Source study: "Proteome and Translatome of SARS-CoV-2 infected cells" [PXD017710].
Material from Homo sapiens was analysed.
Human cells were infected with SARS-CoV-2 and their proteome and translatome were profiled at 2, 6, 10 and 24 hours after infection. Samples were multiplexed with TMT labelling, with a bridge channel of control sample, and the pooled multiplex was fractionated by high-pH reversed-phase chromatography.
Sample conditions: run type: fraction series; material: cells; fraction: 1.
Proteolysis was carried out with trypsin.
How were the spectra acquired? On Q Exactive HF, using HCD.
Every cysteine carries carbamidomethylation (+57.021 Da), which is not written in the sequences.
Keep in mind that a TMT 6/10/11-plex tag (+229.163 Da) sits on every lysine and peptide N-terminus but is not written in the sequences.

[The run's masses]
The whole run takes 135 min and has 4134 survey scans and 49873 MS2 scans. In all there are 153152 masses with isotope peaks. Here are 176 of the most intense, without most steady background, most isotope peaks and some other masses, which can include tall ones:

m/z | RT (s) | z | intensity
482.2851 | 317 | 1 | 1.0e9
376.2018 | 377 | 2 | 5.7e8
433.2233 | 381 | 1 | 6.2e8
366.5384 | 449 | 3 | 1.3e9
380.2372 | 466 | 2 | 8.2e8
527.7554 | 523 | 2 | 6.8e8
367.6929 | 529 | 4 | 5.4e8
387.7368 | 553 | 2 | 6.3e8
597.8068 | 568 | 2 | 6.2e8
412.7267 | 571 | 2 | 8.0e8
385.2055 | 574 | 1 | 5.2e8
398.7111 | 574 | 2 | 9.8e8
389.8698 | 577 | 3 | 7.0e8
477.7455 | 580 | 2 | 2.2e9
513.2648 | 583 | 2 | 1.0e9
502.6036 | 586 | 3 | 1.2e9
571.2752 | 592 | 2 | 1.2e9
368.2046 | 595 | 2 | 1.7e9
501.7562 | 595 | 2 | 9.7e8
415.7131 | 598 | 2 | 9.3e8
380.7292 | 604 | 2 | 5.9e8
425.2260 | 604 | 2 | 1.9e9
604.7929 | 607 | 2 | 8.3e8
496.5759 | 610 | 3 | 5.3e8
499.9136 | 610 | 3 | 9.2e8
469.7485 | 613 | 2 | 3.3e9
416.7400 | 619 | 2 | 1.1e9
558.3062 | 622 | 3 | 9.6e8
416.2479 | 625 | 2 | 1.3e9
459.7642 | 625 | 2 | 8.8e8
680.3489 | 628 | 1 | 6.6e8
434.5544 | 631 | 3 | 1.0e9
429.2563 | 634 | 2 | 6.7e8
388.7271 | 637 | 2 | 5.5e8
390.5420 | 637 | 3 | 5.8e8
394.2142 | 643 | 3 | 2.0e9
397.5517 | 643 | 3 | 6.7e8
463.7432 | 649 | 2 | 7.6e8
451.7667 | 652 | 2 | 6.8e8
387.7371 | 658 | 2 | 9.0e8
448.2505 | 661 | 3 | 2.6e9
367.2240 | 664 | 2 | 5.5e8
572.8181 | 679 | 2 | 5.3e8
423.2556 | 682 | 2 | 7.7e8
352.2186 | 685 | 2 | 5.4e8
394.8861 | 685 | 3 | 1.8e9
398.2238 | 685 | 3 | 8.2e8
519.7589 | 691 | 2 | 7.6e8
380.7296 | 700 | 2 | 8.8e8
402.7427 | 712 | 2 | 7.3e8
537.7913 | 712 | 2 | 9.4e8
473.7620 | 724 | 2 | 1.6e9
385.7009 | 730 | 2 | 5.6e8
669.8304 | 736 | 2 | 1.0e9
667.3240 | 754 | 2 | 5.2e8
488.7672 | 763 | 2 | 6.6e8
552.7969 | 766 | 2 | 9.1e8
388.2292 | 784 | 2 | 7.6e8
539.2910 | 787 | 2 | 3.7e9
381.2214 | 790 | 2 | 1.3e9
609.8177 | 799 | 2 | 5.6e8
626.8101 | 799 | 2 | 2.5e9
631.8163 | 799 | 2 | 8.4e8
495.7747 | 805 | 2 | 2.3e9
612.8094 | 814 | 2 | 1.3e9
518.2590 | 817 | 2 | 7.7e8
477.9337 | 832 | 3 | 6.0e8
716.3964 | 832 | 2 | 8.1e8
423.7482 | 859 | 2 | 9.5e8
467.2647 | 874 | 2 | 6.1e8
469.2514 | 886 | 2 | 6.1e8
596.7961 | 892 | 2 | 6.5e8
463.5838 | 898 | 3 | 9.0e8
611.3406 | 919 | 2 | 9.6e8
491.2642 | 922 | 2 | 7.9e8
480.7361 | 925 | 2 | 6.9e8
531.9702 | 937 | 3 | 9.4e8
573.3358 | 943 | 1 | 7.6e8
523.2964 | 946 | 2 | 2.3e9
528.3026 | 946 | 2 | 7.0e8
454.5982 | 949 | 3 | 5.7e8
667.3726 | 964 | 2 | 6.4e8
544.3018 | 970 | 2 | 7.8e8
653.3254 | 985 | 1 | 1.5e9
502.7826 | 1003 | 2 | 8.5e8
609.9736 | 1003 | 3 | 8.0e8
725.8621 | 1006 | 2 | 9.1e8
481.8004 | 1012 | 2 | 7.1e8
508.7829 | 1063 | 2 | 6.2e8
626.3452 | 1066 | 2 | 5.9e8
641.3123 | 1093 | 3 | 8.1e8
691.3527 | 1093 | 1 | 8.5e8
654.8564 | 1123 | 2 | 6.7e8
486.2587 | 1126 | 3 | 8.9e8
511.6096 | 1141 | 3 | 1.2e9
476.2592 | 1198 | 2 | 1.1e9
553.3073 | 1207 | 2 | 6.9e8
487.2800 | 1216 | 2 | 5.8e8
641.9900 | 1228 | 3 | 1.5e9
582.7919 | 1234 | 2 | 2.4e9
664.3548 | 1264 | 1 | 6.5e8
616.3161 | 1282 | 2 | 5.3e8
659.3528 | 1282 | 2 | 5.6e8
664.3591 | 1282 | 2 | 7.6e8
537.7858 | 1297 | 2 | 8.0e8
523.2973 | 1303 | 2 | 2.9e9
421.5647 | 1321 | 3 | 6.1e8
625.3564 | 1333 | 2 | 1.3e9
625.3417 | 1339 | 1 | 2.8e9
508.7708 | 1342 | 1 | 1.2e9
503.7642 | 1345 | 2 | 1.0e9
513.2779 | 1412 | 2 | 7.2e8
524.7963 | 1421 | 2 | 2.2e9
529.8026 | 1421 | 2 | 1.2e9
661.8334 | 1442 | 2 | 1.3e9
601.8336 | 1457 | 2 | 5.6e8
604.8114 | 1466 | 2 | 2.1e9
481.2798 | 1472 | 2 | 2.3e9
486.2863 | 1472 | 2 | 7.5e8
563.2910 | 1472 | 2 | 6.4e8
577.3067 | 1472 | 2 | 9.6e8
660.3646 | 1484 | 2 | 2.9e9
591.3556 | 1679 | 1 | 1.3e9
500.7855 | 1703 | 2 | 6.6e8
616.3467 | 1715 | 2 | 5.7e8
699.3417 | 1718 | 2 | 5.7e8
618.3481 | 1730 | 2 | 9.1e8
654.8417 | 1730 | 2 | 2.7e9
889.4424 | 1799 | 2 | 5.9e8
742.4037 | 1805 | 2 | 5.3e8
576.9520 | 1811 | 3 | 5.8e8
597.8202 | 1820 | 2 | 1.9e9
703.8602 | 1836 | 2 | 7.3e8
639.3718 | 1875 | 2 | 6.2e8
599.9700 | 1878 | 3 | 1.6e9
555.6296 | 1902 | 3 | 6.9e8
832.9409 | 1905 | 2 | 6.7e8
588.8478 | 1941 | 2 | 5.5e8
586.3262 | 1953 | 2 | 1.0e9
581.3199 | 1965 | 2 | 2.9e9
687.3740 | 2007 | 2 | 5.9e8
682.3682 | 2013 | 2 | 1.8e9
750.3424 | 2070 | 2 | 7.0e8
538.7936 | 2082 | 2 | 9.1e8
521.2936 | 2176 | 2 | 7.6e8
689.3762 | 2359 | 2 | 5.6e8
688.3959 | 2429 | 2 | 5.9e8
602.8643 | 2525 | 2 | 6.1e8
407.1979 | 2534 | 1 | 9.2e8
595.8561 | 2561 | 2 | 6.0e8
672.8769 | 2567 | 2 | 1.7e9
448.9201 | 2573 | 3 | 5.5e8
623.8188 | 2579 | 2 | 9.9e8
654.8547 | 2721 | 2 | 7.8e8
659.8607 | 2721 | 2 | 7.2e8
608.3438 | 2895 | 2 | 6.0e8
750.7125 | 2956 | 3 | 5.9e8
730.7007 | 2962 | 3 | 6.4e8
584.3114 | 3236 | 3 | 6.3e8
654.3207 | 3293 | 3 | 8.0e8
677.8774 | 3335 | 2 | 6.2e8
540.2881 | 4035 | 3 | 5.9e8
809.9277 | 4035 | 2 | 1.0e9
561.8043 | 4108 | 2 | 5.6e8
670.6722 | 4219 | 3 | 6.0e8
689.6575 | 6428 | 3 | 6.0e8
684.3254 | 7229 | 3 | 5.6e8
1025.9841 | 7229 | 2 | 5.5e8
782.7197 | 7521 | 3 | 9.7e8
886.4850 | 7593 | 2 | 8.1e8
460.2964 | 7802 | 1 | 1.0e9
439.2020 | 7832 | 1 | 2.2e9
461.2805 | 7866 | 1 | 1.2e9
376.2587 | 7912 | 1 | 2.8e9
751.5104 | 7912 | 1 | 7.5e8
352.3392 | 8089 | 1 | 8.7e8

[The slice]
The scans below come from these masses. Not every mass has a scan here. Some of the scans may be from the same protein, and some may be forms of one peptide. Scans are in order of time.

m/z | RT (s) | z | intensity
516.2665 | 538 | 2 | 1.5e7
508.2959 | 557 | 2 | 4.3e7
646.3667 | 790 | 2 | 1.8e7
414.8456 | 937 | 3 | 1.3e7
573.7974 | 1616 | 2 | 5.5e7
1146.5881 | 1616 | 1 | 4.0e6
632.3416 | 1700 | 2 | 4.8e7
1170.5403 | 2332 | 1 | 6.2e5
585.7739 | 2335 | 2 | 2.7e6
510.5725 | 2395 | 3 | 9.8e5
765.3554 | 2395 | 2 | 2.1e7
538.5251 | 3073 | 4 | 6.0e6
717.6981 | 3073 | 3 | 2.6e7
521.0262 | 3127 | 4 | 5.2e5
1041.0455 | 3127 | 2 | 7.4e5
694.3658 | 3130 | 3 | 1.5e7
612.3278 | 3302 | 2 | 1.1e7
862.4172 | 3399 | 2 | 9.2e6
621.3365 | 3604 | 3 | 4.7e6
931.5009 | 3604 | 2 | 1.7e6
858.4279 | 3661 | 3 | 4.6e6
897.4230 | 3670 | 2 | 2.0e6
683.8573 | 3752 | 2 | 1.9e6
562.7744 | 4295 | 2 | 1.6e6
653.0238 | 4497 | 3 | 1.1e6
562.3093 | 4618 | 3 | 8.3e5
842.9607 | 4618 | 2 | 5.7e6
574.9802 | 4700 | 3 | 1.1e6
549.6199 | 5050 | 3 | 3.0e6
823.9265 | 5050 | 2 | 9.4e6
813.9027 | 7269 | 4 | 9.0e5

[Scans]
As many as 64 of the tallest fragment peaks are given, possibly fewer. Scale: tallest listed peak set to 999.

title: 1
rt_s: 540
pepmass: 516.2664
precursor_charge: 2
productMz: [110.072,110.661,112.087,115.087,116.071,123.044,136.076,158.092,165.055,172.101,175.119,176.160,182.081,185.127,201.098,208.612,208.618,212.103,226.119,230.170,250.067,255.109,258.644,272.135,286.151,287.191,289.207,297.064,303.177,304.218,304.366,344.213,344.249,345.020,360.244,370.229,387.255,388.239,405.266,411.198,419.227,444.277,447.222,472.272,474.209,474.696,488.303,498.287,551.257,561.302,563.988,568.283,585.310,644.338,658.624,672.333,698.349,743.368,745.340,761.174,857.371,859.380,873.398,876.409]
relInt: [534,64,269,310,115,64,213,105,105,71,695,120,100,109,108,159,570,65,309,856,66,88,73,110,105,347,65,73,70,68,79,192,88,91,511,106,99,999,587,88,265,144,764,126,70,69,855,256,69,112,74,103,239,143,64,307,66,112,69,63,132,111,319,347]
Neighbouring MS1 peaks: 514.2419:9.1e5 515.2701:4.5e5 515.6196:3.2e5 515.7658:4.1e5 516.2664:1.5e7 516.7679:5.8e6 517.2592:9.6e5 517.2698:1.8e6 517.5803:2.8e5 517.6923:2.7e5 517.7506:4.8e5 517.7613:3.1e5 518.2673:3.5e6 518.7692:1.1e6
Peptide: GCPQANR - 0.98
From: Mitotic interactor and substrate of PLK1 (MISP, Q8IVT2)
Ion assignments: y1 at 175.119; y5 at 585.310; y6 at 745.340; b1 at 287.191; b2 at 447.222; b4 at 672.333; b5 at 743.368; y1-17 at 158.092; y2-17 at 272.135; y5-17 at 568.283; a2 at 419.227; a4 at 644.338; int(PQAN) at 411.198; imm. R-17 at 112.087; cleaved tag at 230.170

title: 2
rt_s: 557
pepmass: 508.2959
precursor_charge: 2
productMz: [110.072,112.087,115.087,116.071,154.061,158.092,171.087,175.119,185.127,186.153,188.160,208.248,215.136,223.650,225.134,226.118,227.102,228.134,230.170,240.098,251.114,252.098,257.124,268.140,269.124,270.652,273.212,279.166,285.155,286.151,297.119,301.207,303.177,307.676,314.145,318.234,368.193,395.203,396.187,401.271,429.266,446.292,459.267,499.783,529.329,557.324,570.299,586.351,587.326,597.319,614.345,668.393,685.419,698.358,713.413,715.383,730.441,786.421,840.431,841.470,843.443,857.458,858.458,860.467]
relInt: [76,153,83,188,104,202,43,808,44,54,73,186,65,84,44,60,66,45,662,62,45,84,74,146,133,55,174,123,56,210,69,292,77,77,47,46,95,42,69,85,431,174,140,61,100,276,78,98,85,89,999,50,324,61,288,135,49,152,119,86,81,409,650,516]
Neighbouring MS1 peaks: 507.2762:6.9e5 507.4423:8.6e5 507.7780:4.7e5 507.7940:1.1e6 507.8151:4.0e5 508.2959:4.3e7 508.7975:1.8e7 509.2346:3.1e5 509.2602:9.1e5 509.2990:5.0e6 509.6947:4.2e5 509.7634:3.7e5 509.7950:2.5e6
Peptide: AQQGVQR - 0.99
From: Mitotic interactor and substrate of PLK1 (MISP, Q8IVT2)
Ion assignments: y1 at 175.119; y2 at 303.177; y4 at 459.267; y5 at 587.326; y6 at 715.383; b1 at 301.207; b2 at 429.266; b3 at 557.324; b4 at 614.345; b5 at 713.413; b6 at 841.470; y1-17 at 158.092; y2-17 at 286.151; y5-17 at 570.299; y6-17 at 698.358; b4-17 at 597.319; a1 at 273.212; a2 at 401.271; a3 at 529.329; a4 at 586.351; a5 at 685.419; parent-17^2+ at 499.783; int(VQ) at 228.134; int(QQ) at 257.124; int(QGV) at 285.155; int(QQG) at 314.145; imm. R-17 at 112.087; cleaved tag at 230.170

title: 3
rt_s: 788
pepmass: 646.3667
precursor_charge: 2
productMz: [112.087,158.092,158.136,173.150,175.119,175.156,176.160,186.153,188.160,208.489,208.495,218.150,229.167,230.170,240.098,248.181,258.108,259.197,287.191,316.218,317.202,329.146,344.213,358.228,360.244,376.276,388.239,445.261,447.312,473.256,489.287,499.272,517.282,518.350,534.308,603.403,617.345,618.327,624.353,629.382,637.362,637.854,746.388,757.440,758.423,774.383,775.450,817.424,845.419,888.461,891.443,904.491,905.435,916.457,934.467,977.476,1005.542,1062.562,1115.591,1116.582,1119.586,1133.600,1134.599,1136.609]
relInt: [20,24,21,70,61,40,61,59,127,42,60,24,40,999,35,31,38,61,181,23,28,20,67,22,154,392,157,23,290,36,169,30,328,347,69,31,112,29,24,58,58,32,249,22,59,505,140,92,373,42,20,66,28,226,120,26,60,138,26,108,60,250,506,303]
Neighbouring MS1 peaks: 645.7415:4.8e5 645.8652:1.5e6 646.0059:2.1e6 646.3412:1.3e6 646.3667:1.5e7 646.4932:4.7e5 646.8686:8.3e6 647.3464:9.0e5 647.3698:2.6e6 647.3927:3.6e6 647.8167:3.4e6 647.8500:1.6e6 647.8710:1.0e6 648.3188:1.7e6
Peptide: GTEQEAAK - 0.99
From: Thyroid hormone receptor-associated protein 3 (THRAP3, Q9Y2W1)
Ion assignments: y1 at 376.276; y2 at 447.312; y3 at 518.350; y5 at 775.450; y6 at 904.491; y7 at 1005.542; b1 at 287.191; b2 at 388.239; b3 at 517.282; b5 at 774.383; b6 at 845.419; b7 at 916.457; y4-18 at 629.382; y5-18 at 757.440; y5-17 at 758.423; b3-18 at 499.272; a1 at 259.197; a2 at 360.244; a3 at 489.287; a5 at 746.388; a6 at 817.424; a7 at 888.461; parent-18^2+ at 637.362; parent-17^2+ at 637.854; int(EQ-18) at 240.098; int(EQ) at 258.108; int(QEA) at 329.146; cleaved tag at 230.170

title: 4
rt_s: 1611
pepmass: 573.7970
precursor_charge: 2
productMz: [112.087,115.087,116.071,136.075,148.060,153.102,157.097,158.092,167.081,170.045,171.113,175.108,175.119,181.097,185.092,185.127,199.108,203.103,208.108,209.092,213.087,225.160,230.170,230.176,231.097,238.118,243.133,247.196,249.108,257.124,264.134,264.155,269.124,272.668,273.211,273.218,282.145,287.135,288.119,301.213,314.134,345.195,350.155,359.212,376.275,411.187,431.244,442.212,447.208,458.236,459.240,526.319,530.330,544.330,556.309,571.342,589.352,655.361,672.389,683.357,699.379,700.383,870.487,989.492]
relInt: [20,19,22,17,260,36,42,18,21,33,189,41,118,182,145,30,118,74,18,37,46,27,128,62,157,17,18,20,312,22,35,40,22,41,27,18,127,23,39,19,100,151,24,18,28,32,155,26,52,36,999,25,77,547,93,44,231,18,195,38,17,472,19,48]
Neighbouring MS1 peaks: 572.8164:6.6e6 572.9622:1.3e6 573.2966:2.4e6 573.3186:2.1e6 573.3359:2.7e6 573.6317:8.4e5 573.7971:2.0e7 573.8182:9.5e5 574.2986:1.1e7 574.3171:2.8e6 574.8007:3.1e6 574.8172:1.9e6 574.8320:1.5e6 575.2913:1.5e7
Peptide: DNIQPTTE - 0.98
From: Thyroid hormone receptor-associated protein 3 (THRAP3, Q9Y2W1)
Ion assignments: y1 at 148.060; y2 at 249.108; y3 at 350.155; y4 at 447.208; b1 at 345.195; b2 at 459.240; b4 at 700.383; y2-18 at 231.097; b2-17 at 442.212; b4-17 at 683.357; a2 at 431.244; a3 at 544.330; a4 at 672.389; int(PT-28) at 171.113; int(TT-28) at 175.108; int(PT-18) at 181.097; int(TT-18) at 185.092; int(PT) at 199.108; int(TT) at 203.103; cleaved tag at 230.170

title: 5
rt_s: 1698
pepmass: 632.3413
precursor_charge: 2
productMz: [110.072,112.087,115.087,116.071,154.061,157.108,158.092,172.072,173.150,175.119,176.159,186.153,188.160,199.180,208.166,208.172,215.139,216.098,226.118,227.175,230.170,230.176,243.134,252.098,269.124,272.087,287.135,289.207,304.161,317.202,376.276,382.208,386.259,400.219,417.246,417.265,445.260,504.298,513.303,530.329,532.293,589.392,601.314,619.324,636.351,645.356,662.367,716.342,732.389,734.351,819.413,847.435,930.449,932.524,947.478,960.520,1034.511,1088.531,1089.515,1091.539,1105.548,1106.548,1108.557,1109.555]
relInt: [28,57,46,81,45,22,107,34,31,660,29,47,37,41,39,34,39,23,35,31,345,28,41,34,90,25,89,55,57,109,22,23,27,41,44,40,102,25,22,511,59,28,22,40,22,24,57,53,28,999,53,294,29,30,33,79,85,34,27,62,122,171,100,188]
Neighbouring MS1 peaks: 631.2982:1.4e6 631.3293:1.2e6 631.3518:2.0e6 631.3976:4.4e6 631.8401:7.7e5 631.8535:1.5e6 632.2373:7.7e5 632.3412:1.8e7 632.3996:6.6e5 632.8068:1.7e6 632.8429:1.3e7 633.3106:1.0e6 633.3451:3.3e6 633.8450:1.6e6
Peptide: SQSSDLLER - 0.99
From: Mitotic interactor and substrate of PLK1 (MISP, Q8IVT2)
Ion assignments: y1 at 175.119; y2 at 304.161; y3 at 417.246; y4 at 530.329; y5 at 645.356; y6 at 732.389; y7 at 819.413; y8 at 947.478; b1 at 317.202; b2 at 445.260; b3 at 532.293; b4 at 619.324; b5 at 734.351; b6 at 847.435; b7 at 960.520; y1-18 at 157.108; y1-17 at 158.092; y2-17 at 287.135; y3-17 at 400.219; y4-17 at 513.303; y8-17 at 930.449; b4-18 at 601.314; b5-18 at 716.342; a1 at 289.207; a2 at 417.265; a3 at 504.298; a7 at 932.524; int(LL-28) at 199.180; int(LE-28) at 215.139; int(QS) at 216.098; int(LL) at 227.175; int(LE) at 243.134; imm. R-17 at 112.087; cleaved tag at 230.170

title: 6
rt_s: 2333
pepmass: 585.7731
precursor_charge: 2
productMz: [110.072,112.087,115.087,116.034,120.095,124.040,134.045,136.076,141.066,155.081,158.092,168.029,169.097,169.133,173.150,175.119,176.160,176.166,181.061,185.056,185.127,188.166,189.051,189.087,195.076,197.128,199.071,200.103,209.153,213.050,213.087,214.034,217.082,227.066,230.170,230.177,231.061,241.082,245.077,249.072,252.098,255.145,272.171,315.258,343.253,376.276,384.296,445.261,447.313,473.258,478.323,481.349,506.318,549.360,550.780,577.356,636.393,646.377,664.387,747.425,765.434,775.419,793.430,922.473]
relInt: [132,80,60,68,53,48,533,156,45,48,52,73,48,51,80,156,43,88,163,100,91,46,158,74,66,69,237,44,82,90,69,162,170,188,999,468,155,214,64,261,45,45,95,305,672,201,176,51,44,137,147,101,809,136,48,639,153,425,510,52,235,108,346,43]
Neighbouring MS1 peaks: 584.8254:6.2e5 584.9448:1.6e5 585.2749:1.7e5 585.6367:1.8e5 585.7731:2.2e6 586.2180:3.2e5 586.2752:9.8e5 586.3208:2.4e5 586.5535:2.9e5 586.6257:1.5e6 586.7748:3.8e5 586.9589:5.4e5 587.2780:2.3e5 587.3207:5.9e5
Peptide: IYASEEDD - 0.99
From: Mitotic interactor and substrate of PLK1 (MISP, Q8IVT2)
Ion assignments: y1 at 134.045; y2 at 249.072; b1 at 343.253; b2 at 506.318; b3 at 577.356; b4 at 664.387; b5 at 793.430; b6 at 922.473; y1-18 at 116.034; y2-18 at 231.061; b4-18 at 646.377; b5-18 at 775.419; a1 at 315.258; a2 at 478.323; a3 at 549.360; a4 at 636.393; a5 at 765.434; int(SE-28) at 189.087; int(SE-18) at 199.071; int(SE) at 217.082; int(ED-18) at 227.066; int(ED) at 245.077; imm. Y at 136.076; cleaved tag at 230.170

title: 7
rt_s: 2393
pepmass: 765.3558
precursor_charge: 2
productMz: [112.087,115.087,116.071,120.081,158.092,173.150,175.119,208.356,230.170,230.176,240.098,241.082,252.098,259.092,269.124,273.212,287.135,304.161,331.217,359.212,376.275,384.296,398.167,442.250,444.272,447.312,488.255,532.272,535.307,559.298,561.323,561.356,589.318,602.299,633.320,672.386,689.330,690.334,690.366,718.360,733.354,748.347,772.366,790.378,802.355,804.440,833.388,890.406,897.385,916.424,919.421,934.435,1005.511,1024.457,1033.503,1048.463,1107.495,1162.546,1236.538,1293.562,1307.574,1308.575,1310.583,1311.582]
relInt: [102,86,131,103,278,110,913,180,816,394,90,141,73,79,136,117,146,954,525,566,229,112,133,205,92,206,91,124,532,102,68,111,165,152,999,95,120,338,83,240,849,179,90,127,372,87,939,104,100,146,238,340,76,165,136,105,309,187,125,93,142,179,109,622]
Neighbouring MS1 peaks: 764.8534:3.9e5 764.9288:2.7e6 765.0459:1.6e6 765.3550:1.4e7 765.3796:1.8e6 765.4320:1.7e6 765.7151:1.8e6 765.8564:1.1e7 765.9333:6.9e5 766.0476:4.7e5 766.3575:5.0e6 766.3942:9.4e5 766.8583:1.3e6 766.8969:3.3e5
Peptide: EM[Oxidation]FEDTVEER - 0.99
From: Histone-binding protein RBBP7 (RBBP7, Q16576)
Ion assignments: y1 at 175.119; y2 at 304.161; y4 at 532.272; y5 at 633.320; y6 at 748.347; y8 at 1024.457; b1 at 359.212; b5 at 897.385; y1-17 at 158.092; y2-17 at 287.135; y9-64 at 1107.495; b2-64 at 442.250; b3-64 at 589.318; b4-64 at 718.360; b5-64 at 833.388; b6-64 at 934.435; b7-64 at 1033.503; b8-64 at 1162.546; a1 at 331.217; parent-64^2+ at 733.354; imm. R-17 at 112.087; imm. F at 120.081; cleaved tag at 230.170

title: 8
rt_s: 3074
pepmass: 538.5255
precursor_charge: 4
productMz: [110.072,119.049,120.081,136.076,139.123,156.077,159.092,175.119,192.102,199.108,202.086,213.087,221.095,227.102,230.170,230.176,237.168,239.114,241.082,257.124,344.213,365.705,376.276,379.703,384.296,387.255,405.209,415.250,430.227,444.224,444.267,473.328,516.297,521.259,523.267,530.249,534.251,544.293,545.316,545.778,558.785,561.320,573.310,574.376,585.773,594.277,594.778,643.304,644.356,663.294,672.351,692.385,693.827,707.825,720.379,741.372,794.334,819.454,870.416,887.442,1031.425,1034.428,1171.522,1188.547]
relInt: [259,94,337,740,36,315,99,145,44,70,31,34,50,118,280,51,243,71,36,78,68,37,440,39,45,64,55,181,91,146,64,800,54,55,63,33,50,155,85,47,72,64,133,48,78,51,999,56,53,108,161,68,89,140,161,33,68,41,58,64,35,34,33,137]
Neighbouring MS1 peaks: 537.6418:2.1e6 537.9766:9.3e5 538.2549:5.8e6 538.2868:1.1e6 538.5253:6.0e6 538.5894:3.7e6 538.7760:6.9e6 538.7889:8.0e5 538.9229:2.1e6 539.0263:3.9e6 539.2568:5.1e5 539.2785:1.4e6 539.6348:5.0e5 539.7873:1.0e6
Peptide: NREEEWDPEYTPK - 0.99
From: Thyroid hormone receptor-associated protein 3 (THRAP3, Q9Y2W1)
Ion assignments: y1 at 376.276; y2 at 473.328; y2^2+ at 237.168; y3 at 574.376; b1 at 344.213; b4^2+ at 379.703; b5 at 887.442; b5^2+ at 444.224; b7 at 1188.547; b7^2+ at 594.778; b8^2+ at 643.304; b9^2+ at 707.825; b4-17 at 741.372; b5-17 at 870.416; b7-17 at 1171.522; b7-18^2+ at 585.773; int(TP) at 199.108; int(DP) at 213.087; int(PE) at 227.102; imm. Y at 136.076; imm. W at 159.092; cleaved tag at 230.170
Looks chimeric with: GGAEQFMEETER (3+), giving y1 at 175.119; y3 at 405.209; b3 at 415.250; y4 at 534.251; b4 at 544.293; y5 at 663.294; b5 at 672.351; y6 at 794.334

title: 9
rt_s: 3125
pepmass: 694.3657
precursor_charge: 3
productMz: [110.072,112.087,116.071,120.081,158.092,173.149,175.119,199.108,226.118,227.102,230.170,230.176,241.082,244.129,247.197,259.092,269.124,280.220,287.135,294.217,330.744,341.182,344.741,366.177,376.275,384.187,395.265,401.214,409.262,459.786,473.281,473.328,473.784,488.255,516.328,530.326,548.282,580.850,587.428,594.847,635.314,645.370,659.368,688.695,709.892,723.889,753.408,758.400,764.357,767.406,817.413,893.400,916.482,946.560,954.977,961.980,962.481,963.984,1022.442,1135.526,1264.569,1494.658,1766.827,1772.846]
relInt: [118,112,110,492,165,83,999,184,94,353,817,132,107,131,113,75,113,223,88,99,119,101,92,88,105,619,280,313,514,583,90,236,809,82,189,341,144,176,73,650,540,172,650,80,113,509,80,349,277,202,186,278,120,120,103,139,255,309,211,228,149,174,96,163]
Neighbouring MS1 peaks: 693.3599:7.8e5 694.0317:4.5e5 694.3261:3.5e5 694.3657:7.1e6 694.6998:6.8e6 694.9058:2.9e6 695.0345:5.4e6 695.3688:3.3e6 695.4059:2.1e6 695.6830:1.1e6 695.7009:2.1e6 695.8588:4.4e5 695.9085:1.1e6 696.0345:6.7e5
Peptide: KTEELEEESFPER - 0.99
From: Thyroid hormone receptor-associated protein 3 (THRAP3, Q9Y2W1)
Ion assignments: y1 at 175.119; y3 at 401.214; y4 at 548.282; y5 at 635.314; y6 at 764.357; y7 at 893.400; y8 at 1022.442; y9 at 1135.526; y10 at 1264.569; y12 at 1494.658; b1 at 587.428; b1^2+ at 294.217; b2^2+ at 344.741; b3^2+ at 409.262; b4 at 946.560; b4^2+ at 473.784; b5^2+ at 530.326; b6^2+ at 594.847; b7^2+ at 659.368; b8^2+ at 723.889; b9^2+ at 767.406; y1-17 at 158.092; y2-17 at 287.135; y3-17 at 384.187; b9-18^2+ at 758.400; parent-17^3+ at 688.695; int(PE-28) at 199.108; int(PE) at 227.102; int(EE-18) at 241.082; int(EE) at 259.092; imm. R-17 at 112.087; imm. F at 120.081; cleaved tag at 230.170

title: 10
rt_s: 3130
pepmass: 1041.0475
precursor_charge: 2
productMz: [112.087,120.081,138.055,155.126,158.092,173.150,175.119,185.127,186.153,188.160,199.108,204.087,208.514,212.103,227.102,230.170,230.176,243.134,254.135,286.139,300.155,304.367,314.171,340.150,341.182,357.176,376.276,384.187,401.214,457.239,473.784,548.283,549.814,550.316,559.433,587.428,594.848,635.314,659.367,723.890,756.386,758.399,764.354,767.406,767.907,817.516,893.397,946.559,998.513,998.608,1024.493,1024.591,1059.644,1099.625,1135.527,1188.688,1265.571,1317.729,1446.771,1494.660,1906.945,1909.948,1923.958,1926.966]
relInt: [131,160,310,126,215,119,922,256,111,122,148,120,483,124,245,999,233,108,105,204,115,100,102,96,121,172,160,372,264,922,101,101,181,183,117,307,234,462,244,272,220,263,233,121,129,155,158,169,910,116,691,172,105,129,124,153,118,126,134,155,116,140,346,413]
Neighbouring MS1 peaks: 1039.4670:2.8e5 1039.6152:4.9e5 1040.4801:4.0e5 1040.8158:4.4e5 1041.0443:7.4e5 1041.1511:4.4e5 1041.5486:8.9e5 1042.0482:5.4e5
The same neutral mass as scan 9, at another charge and at about the same time. Shared peaks include that scan's y1, y3, y4, y5, y6, y7, y9 and y12.
Peptide: KTEELEEESFPER - 0.99
From: Thyroid hormone receptor-associated protein 3 (THRAP3, Q9Y2W1)
Ion assignments: y1 at 175.119; y3 at 401.214; y4 at 548.283; y5 at 635.314; y6 at 764.354; y7 at 893.397; y9 at 1135.527; y12 at 1494.660; b1 at 587.428; b3 at 817.516; b4 at 946.559; b5 at 1059.644; b6 at 1188.688; b6^2+ at 594.848; b7 at 1317.729; b7^2+ at 659.367; b8 at 1446.771; b8^2+ at 723.890; b9^2+ at 767.406; y1-17 at 158.092; y3-17 at 384.187; b9-18^2+ at 758.399; a1 at 559.433; imm. R-17 at 112.087; imm. F at 120.081; cleaved tag at 230.170; b9^2+ iso1 at 767.907

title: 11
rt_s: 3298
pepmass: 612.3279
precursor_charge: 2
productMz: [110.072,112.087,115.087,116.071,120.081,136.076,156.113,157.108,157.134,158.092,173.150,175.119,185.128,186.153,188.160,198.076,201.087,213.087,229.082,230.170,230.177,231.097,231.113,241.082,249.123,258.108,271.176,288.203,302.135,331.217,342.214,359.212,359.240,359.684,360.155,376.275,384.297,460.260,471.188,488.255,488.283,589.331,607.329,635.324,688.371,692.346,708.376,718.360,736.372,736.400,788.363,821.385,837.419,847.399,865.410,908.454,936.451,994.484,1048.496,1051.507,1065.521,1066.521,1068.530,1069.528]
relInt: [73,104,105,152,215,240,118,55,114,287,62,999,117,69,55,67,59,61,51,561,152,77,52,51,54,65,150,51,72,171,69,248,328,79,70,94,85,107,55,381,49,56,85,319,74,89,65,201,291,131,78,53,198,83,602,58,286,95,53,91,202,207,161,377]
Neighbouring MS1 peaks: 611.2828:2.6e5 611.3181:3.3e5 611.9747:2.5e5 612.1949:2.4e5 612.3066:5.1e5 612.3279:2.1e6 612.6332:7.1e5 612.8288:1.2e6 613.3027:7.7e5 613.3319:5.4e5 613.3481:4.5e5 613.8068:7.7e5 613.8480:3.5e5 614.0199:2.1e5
Peptide: EEFTEALR - 0.99
From: Tripeptidyl-peptidase 2 (TPP2, P29144)
Ion assignments: y1 at 175.119; y2 at 288.203; y3 at 359.240; y4 at 488.283; y5 at 589.331; y6 at 736.400; b1 at 359.212; b2 at 488.255; b3 at 635.324; b4 at 736.372; b5 at 865.410; b6 at 936.451; y1-18 at 157.108; y1-17 at 158.092; y2-17 at 271.176; y3-17 at 342.214; b4-18 at 718.360; b5-18 at 847.399; a1 at 331.217; a2 at 460.260; a3 at 607.329; a4 at 708.376; a5 at 837.419; a6 at 908.454; int(AL-28) at 157.134; int(AL) at 185.128; int(EA) at 201.087; int(TE-18) at 213.087; int(TE) at 231.097; int(FT-18) at 231.113; int(FT) at 249.123; int(TEA) at 302.135; imm. R-17 at 112.087; imm. F at 120.081; cleaved tag at 230.170

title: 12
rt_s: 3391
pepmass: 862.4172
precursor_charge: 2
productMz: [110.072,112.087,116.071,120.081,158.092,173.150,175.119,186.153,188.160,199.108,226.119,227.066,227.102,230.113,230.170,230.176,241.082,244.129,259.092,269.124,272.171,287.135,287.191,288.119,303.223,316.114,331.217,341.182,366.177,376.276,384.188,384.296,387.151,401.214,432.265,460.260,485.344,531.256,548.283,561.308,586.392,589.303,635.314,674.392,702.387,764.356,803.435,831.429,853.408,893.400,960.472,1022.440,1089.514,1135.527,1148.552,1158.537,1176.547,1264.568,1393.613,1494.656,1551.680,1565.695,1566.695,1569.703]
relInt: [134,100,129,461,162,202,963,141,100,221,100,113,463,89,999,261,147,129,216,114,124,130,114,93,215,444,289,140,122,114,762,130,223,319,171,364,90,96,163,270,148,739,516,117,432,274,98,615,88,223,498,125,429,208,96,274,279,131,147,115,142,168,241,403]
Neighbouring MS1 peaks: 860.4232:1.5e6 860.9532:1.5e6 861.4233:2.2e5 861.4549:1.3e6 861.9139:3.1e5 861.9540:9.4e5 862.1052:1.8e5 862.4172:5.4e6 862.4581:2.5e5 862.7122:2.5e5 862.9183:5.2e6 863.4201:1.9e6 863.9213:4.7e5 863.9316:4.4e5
Relative to scan 9, this peptide measures about 357.26 Da lighter. Shared peaks include that scan's y3, y4, y5, y6, y7, y8, y9 and y10. Shifted by that mass: that scan's b4 to 589.303 (b3 here).
Peptide: TEELEEESFPER - 0.99
From: Thyroid hormone receptor-associated protein 3 (THRAP3, Q9Y2W1)
Ion assignments: y1 at 175.119; y3 at 401.214; y4 at 548.283; y5 at 635.314; y6 at 764.356; y7 at 893.400; y8 at 1022.440; y9 at 1135.527; y10 at 1264.568; y11 at 1393.613; b1 at 331.217; b2 at 460.260; b3 at 589.303; b4 at 702.387; b5 at 831.429; b6 at 960.472; b7 at 1089.514; b8 at 1176.547; y1-17 at 158.092; y2-17 at 287.135; y3-17 at 384.188; y4-17 at 531.256; b8-18 at 1158.537; a1 at 303.223; a2 at 432.265; a3 at 561.308; a4 at 674.392; a5 at 803.435; a8 at 1148.552; parent-18^2+ at 853.408; int(PE-28) at 199.108; int(PE) at 227.102; int(EE-18) at 241.082; int(EE) at 259.092; imm. R-17 at 112.087; imm. F at 120.081; cleaved tag at 230.170

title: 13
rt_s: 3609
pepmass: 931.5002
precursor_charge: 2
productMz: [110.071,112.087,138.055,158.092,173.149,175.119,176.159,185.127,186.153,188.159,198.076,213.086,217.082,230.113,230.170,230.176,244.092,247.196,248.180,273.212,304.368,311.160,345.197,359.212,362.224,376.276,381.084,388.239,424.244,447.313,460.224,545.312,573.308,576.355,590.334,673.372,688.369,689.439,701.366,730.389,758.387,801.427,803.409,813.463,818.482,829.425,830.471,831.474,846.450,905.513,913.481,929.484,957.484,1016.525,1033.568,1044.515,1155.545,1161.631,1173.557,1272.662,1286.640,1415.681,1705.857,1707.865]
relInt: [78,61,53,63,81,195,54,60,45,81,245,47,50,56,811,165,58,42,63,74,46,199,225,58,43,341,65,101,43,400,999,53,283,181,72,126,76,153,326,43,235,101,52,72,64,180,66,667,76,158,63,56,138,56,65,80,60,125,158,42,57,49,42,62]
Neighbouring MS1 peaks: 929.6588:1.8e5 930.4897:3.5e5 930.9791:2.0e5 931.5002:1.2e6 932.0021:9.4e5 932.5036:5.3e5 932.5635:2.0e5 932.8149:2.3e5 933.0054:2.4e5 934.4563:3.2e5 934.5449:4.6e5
Peptide: DDLQGAQSEIEAK - 0.99
From: Sarcolemmal membrane-associated protein (SLMAP, Q14BN4)
Ion assignments: y1 at 376.276; y2 at 447.313; y3 at 576.355; y4 at 689.439; y5 at 818.482; y6 at 905.513; y7 at 1033.568; y9 at 1161.631; b1 at 345.197; b2 at 460.224; b3 at 573.308; b4 at 701.366; b5 at 758.387; b6 at 829.425; b7 at 957.484; b8 at 1044.515; b9 at 1173.557; b10 at 1286.640; b11 at 1415.681; y10-17 at 1272.662; b9-18 at 1155.545; a3 at 545.312; a4 at 673.372; a5 at 730.389; a6 at 801.427; a7 at 929.484; a8 at 1016.525; int(SE) at 217.082; cleaved tag at 230.170

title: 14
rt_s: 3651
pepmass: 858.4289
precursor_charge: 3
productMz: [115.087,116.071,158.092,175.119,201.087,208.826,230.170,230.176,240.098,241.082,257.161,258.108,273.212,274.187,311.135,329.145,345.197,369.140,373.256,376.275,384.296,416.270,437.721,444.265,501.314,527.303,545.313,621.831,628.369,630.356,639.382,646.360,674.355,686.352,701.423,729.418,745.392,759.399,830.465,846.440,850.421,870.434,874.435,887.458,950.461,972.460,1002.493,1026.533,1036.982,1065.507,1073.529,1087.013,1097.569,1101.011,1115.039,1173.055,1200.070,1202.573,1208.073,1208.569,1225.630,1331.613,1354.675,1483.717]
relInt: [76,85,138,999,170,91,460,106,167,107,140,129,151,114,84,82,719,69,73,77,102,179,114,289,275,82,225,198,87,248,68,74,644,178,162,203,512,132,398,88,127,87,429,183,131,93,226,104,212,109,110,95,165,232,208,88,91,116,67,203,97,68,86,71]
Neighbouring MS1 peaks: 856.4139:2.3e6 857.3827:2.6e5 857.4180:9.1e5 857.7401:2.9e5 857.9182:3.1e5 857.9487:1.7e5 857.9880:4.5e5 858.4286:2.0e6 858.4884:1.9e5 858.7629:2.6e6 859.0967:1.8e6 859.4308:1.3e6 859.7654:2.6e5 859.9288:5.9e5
Peptide: DVTEAEQAEEQARQEEQVVR - 0.99
From: Transducin beta-like protein 3 (TBL3, Q12788)
Ion assignments: y1 at 175.119; y2 at 274.187; y3 at 373.256; y4 at 501.314; y5 at 630.356; y6 at 759.399; y7 at 887.458; y10^2+ at 621.831; y11^2+ at 686.352; y14^2+ at 850.421; y16^2+ at 950.461; y18^2+ at 1065.507; y19^2+ at 1115.039; b1 at 345.197; b2 at 444.265; b3 at 545.313; b4 at 674.355; b5 at 745.392; b6 at 874.435; b7 at 1002.493; b8 at 1073.529; b9 at 1202.573; b10 at 1331.613; b15^2+ at 972.460; b16^2+ at 1036.982; b17^2+ at 1101.011; b19^2+ at 1200.070; y1-17 at 158.092; y2-17 at 257.161; y7-17 at 870.434; y8-17 at 1026.533; y9-17 at 1097.569; y10-17 at 1225.630; y11-17 at 1354.675; y12-17 at 1483.717; b3-18 at 527.303; a2 at 416.270; a4 at 646.360; a6 at 846.440; int(EA) at 201.087; int(EQ-18) at 240.098; int(EQ) at 258.108; int(AEQ-18) at 311.135; int(AEQ) at 329.145; cleaved tag at 230.170

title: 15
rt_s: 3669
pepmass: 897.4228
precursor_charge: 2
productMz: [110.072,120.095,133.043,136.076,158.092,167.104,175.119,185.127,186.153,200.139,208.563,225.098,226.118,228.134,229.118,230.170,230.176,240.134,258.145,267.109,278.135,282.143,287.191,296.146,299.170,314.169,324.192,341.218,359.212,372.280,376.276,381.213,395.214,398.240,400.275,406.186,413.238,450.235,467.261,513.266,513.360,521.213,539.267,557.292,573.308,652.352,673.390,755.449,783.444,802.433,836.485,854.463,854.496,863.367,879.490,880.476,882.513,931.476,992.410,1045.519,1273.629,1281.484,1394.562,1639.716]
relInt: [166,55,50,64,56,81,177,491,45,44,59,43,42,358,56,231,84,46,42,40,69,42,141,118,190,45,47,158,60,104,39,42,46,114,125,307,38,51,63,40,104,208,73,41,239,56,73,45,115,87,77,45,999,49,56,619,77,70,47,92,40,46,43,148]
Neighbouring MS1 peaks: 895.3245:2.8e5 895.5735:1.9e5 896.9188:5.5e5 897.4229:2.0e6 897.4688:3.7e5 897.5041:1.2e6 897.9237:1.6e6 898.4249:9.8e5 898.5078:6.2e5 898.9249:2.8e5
Peptide: GLLCEENIDDCAR - 0.99
From: Neurogenic locus notch homolog protein 2 (NOTCH2, Q04721)
Ion assignments: y1 at 175.119; y3 at 406.186; y4 at 521.213; y7 at 863.367; y8 at 992.410; y10 at 1281.484; y11 at 1394.562; b1 at 287.191; b2 at 400.275; b3 at 513.360; b4 at 673.390; b5 at 802.433; b6 at 931.476; b7 at 1045.519; b9 at 1273.629; y1-17 at 158.092; a2 at 372.280; imm. C(cam) at 133.043; cleaved tag at 230.170

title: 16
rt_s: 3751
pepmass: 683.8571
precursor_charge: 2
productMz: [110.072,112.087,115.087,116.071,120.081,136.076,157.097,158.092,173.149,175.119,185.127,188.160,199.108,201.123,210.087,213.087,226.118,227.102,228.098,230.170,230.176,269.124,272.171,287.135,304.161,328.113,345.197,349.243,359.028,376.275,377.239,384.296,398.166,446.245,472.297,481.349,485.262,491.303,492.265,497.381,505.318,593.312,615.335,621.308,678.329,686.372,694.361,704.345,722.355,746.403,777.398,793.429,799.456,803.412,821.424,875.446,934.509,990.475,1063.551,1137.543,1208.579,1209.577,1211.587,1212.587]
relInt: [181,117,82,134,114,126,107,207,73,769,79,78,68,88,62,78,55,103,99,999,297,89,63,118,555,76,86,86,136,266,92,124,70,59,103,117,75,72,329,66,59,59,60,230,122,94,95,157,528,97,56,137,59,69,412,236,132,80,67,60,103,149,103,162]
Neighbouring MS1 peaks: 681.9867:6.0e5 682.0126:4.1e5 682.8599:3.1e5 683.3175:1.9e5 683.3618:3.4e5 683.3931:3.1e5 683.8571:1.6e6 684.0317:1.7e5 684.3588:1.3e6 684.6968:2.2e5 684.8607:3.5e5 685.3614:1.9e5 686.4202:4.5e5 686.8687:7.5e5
Peptide: FDETVIEER - 0.99
From: Ribosomal protein S6 kinase delta-1 (RPS6KC1, Q96S38)
Ion assignments: y1 at 175.119; y2 at 304.161; y6 at 746.403; y7 at 875.446; y8 at 990.475; b1 at 377.239; b2 at 492.265; b3 at 621.308; b4 at 722.355; b5 at 821.424; b6 at 934.509; b7 at 1063.551; y1-17 at 158.092; y2-17 at 287.135; b4-18 at 704.345; b5-18 at 803.412; a1 at 349.243; a3 at 593.312; a4 at 694.361; a5 at 793.429; int(TV) at 201.123; imm. R-17 at 112.087; imm. F at 120.081; cleaved tag at 230.170

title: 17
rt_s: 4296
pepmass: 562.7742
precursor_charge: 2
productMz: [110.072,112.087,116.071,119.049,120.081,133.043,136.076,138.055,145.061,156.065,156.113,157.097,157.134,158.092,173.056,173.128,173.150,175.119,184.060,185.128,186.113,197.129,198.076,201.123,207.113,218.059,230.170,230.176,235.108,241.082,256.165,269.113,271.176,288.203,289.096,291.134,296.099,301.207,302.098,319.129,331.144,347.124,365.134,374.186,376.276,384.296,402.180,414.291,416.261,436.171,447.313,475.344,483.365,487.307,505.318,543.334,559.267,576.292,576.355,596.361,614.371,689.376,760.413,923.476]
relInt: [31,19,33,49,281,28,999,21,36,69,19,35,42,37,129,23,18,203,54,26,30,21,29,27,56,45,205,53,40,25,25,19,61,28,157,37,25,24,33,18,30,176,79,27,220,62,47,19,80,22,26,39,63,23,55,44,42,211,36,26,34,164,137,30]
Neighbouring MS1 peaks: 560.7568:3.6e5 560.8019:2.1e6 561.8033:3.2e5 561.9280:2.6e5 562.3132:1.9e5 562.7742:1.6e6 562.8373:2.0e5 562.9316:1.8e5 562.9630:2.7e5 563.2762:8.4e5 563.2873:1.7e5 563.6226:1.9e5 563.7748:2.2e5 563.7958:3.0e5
Peptide: no reliable match

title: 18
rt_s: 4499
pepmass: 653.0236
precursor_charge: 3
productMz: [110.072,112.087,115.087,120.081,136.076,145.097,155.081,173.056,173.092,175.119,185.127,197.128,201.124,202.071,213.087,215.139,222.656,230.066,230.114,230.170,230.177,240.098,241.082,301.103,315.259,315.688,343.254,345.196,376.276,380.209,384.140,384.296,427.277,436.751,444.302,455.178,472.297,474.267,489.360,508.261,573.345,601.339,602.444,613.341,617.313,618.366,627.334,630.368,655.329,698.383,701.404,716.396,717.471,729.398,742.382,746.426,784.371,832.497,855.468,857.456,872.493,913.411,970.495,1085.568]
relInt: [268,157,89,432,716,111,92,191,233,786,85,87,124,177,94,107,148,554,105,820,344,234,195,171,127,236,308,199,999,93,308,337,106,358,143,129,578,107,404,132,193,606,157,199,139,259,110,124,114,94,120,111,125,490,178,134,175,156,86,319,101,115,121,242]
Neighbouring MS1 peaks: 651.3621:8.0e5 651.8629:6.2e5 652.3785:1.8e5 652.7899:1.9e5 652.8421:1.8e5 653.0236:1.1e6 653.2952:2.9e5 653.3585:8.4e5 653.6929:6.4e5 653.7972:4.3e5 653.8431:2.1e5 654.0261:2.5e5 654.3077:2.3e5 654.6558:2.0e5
Peptide: LEEQQLDIEGELRR - 0.99
From: MICAL-like protein 2 (MICALL2, Q8IY33)
Ion assignments: y1 at 175.119; y3 at 444.302; y3^2+ at 222.656; y4 at 573.345; y5 at 630.368; y5^2+ at 315.688; y6^2+ at 380.209; y7 at 872.493; y7^2+ at 436.751; b1 at 343.254; b2 at 472.297; b3 at 601.339; b4 at 729.398; b5 at 857.456; b7 at 1085.568; y3-17 at 427.277; y5-17 at 613.341; y6-17 at 742.382; y7-17 at 855.468; y8-17 at 970.495; a1 at 315.259; a4 at 701.404; imm. R-17 at 112.087; cleaved tag at 230.170

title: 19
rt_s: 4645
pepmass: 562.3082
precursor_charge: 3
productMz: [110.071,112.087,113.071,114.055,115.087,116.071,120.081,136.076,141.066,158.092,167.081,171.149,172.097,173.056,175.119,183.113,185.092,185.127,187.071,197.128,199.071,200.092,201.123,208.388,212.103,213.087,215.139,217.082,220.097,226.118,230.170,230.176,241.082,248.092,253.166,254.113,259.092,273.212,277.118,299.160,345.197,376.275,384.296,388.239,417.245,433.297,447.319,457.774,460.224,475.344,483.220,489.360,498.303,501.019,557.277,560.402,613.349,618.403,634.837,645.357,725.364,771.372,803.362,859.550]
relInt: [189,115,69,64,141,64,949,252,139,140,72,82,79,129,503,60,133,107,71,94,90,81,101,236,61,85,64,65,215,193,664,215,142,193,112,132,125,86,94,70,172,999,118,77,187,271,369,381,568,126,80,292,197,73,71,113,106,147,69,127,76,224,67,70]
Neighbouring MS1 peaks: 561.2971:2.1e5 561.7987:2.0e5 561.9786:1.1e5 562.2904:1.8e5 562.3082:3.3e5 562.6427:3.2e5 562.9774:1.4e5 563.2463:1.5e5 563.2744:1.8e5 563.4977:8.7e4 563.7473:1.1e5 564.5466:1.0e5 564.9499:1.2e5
Peptide: DDPVDLRLDIER - 0.99
From: Thyroid hormone receptor-associated protein 3 (THRAP3, Q9Y2W1)
Ion assignments: y1 at 175.119; y3 at 417.245; y5 at 645.357; y7^2+ at 457.774; y10^2+ at 613.349; b1 at 345.197; b2 at 460.224; b3 at 557.277; b5 at 771.372; b9^2+ at 634.837; y1-17 at 158.092; int(DLRL) at 498.303; imm. R-17 at 112.087; cleaved tag at 230.170

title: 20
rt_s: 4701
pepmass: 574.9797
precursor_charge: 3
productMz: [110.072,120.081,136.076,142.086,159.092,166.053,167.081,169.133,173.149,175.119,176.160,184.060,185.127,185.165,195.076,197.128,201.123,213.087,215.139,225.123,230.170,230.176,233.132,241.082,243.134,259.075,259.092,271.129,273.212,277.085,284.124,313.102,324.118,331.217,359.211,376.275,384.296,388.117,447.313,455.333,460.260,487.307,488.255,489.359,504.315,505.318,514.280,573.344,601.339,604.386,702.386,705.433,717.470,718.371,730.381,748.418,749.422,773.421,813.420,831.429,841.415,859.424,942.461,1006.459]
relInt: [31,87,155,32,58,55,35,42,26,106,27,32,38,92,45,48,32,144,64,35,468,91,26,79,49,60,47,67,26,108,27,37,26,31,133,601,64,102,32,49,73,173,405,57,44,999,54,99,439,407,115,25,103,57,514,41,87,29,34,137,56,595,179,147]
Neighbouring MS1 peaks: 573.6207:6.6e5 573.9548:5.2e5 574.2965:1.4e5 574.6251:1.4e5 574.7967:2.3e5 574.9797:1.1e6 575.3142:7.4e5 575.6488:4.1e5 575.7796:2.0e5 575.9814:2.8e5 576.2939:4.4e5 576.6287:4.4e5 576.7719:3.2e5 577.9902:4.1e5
Peptide: EELEEM[Oxidation]LVEK - 0.99
From: Small ribosomal subunit protein uS9m (MRPS9, P82933)
Ion assignments: y1 at 376.275; y2 at 505.318; y3 at 604.386; y4 at 717.470; b1 at 359.211; b2 at 488.255; b3 at 601.339; b4 at 730.381; b5 at 859.424; b6 at 1006.459; y2-18 at 487.307; b5-18 at 841.415; b6-64 at 942.461; a1 at 331.217; a2 at 460.260; a3 at 573.344; a4 at 702.386; a5 at 831.429; int(EL-28) at 215.139; int(EL-18) at 225.123; int(EE-18) at 241.082; int(EL) at 243.134; int(EM[Oxidation]-18) at 259.075; int(EE) at 259.092; int(EM[Oxidation]) at 277.085; cleaved tag at 230.170

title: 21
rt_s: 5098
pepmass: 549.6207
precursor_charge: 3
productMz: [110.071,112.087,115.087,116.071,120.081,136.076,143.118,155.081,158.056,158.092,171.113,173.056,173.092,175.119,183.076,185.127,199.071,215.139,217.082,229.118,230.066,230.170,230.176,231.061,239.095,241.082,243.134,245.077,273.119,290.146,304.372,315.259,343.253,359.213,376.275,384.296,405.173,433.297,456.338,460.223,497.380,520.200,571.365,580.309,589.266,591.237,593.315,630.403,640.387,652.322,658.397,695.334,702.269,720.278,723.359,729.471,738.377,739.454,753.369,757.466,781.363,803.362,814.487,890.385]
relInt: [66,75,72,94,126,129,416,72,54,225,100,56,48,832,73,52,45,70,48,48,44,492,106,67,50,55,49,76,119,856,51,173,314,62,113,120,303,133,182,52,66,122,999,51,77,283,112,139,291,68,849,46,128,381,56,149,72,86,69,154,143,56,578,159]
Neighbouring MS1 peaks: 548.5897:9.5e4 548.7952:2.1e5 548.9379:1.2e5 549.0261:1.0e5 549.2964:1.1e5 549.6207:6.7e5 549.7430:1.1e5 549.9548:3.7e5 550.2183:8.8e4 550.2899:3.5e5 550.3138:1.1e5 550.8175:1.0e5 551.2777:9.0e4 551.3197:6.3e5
Peptide: ILDSVGIEADDDR - 0.99
From: Large ribosomal subunit protein P2 (RPLP2, P05387)
Ion assignments: y1 at 175.119; y2 at 290.146; y3 at 405.173; y4 at 520.200; y5 at 591.237; y6 at 720.278; y8 at 890.385; b1 at 343.253; b2 at 456.338; b3 at 571.365; b4 at 658.397; b5 at 757.466; b6 at 814.487; y1-17 at 158.092; y2-17 at 273.119; y6-18 at 702.269; b4-18 at 640.387; b5-18 at 739.454; a1 at 315.259; a4 at 630.403; a5 at 729.471; int(GI-28) at 143.118; int(GI) at 171.113; int(IE-28) at 215.139; int(LD) at 229.118; int(DD) at 231.061; int(IE) at 243.134; imm. R-17 at 112.087; cleaved tag at 230.170

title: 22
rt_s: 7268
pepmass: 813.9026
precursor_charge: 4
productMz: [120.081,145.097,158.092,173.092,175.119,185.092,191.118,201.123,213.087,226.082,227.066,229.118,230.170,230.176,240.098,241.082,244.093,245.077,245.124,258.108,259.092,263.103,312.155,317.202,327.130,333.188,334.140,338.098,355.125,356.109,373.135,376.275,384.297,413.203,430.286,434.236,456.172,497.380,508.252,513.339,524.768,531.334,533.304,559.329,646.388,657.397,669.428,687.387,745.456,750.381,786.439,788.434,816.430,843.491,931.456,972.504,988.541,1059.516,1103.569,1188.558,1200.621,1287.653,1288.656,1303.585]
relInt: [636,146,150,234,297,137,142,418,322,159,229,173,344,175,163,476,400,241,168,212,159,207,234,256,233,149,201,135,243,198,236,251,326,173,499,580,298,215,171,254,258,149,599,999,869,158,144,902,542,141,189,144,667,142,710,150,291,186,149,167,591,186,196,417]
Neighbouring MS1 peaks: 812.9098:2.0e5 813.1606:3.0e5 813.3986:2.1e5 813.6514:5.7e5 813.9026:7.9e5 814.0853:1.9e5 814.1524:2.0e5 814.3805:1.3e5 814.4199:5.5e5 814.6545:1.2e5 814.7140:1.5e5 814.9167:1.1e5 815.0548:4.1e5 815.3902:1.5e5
Peptide: SLEQEDQEDITAFDLSPDNEVLVTASR at M+2 - 0.99
From: Transducin beta-like protein 3 (TBL3, Q12788)
Ion assignments: y1 at 175.119; y3 at 333.188; y4 at 434.236; y5 at 533.304; y6 at 646.388; y7 at 745.456; y9 at 988.541; y10 at 1103.569; y11 at 1200.621; y12 at 1287.653; b1 at 317.202; b2 at 430.286; b3 at 559.329; b4 at 687.387; b5 at 816.430; b6 at 931.456; b7 at 1059.516; b8 at 1188.558; b9 at 1303.585; y1-17 at 158.092; y2-17 at 245.124; a3 at 531.334; a5 at 788.434; int(TA-28) at 145.097; int(TA) at 173.092; int(SP) at 185.092; int(LS) at 201.123; int(PD) at 213.087; int(ED-18) at 227.066; int(DI) at 229.118; int(EQ-18) at 240.098; int(DQ) at 244.093; int(ED) at 245.077; int(EQ) at 258.108; int(FD) at 263.103; int(PDN) at 327.130; int(AFD) at 334.140; int(QED-18) at 355.125; int(QED) at 373.135; int(DLSP) at 413.203; int(PDNE) at 456.172; imm. F at 120.081; cleaved tag at 230.170; y12 iso1 at 1288.656

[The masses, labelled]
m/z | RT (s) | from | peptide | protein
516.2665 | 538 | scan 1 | GCPQANR | MISP
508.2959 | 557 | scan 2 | AQQGVQR | MISP
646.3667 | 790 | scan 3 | GTEQEAAK | THRAP3
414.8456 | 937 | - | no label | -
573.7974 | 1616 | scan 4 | DNIQPTTE | THRAP3
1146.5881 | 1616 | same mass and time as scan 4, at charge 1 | DNIQPTTE | THRAP3
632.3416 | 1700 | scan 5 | SQSSDLLER | MISP
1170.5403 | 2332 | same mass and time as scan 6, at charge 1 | IYASEEDD | MISP
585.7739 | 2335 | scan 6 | IYASEEDD | MISP
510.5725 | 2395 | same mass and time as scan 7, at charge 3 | EM[Oxidation]FEDTVEER | RBBP7
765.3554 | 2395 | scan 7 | EM[Oxidation]FEDTVEER | RBBP7
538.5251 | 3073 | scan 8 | NREEEWDPEYTPK | THRAP3
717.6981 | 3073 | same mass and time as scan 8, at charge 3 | NREEEWDPEYTPK | THRAP3
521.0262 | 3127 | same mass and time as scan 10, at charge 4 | KTEELEEESFPER | THRAP3
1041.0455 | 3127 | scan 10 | KTEELEEESFPER | THRAP3
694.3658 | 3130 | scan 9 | KTEELEEESFPER | THRAP3
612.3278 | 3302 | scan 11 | EEFTEALR | TPP2
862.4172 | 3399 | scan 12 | TEELEEESFPER | THRAP3
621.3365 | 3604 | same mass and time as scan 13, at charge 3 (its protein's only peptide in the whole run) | DDLQGAQSEIEAK | SLMAP (rests on one peptide)
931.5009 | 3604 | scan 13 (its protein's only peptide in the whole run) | DDLQGAQSEIEAK | SLMAP (rests on one peptide)
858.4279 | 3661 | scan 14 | DVTEAEQAEEQARQEEQVVR | TBL3
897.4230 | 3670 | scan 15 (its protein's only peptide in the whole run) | GLLCEENIDDCAR | NOTCH2 (rests on one peptide)
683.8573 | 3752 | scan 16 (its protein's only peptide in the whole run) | FDETVIEER | RPS6KC1 (rests on one peptide)
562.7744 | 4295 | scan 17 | no label | -
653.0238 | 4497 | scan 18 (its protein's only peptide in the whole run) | LEEQQLDIEGELRR | MICALL2 (rests on one peptide)
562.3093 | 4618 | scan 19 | DDPVDLRLDIER | THRAP3
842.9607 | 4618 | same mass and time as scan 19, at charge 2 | DDPVDLRLDIER | THRAP3
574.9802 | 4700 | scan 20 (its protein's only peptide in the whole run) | EELEEM[Oxidation]LVEK | MRPS9 (rests on one peptide)
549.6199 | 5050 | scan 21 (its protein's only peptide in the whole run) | ILDSVGIEADDDR | RPLP2 (rests on one peptide)
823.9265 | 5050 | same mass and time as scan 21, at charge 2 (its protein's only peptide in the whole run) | ILDSVGIEADDDR | RPLP2 (rests on one peptide)
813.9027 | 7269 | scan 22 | SLEQEDQEDITAFDLSPDNEVLVTASR at M+2 | TBL3

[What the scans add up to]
- Scans 1, 2, 5 and 6: 4 peptides of Mitotic interactor and substrate of PLK1 (MISP, Q8IVT2). These scans cover residues 57-63, 490-496, 541-549 and 672-679 of its 679 residues.
- Scans 3, 4, 8, 9, 10, 12 and 19: 6 peptides of Thyroid hormone receptor-associated protein 3 (THRAP3, Q9Y2W1). These scans cover residues 486-498, 661-668, 712-723, 864-876 and 948-955 of its 955 residues.
- Scans 14 and 22: 2 peptides of Transducin beta-like protein 3 (TBL3, Q12788). These scans cover residues 60-86 and 634-653 of its 808 residues.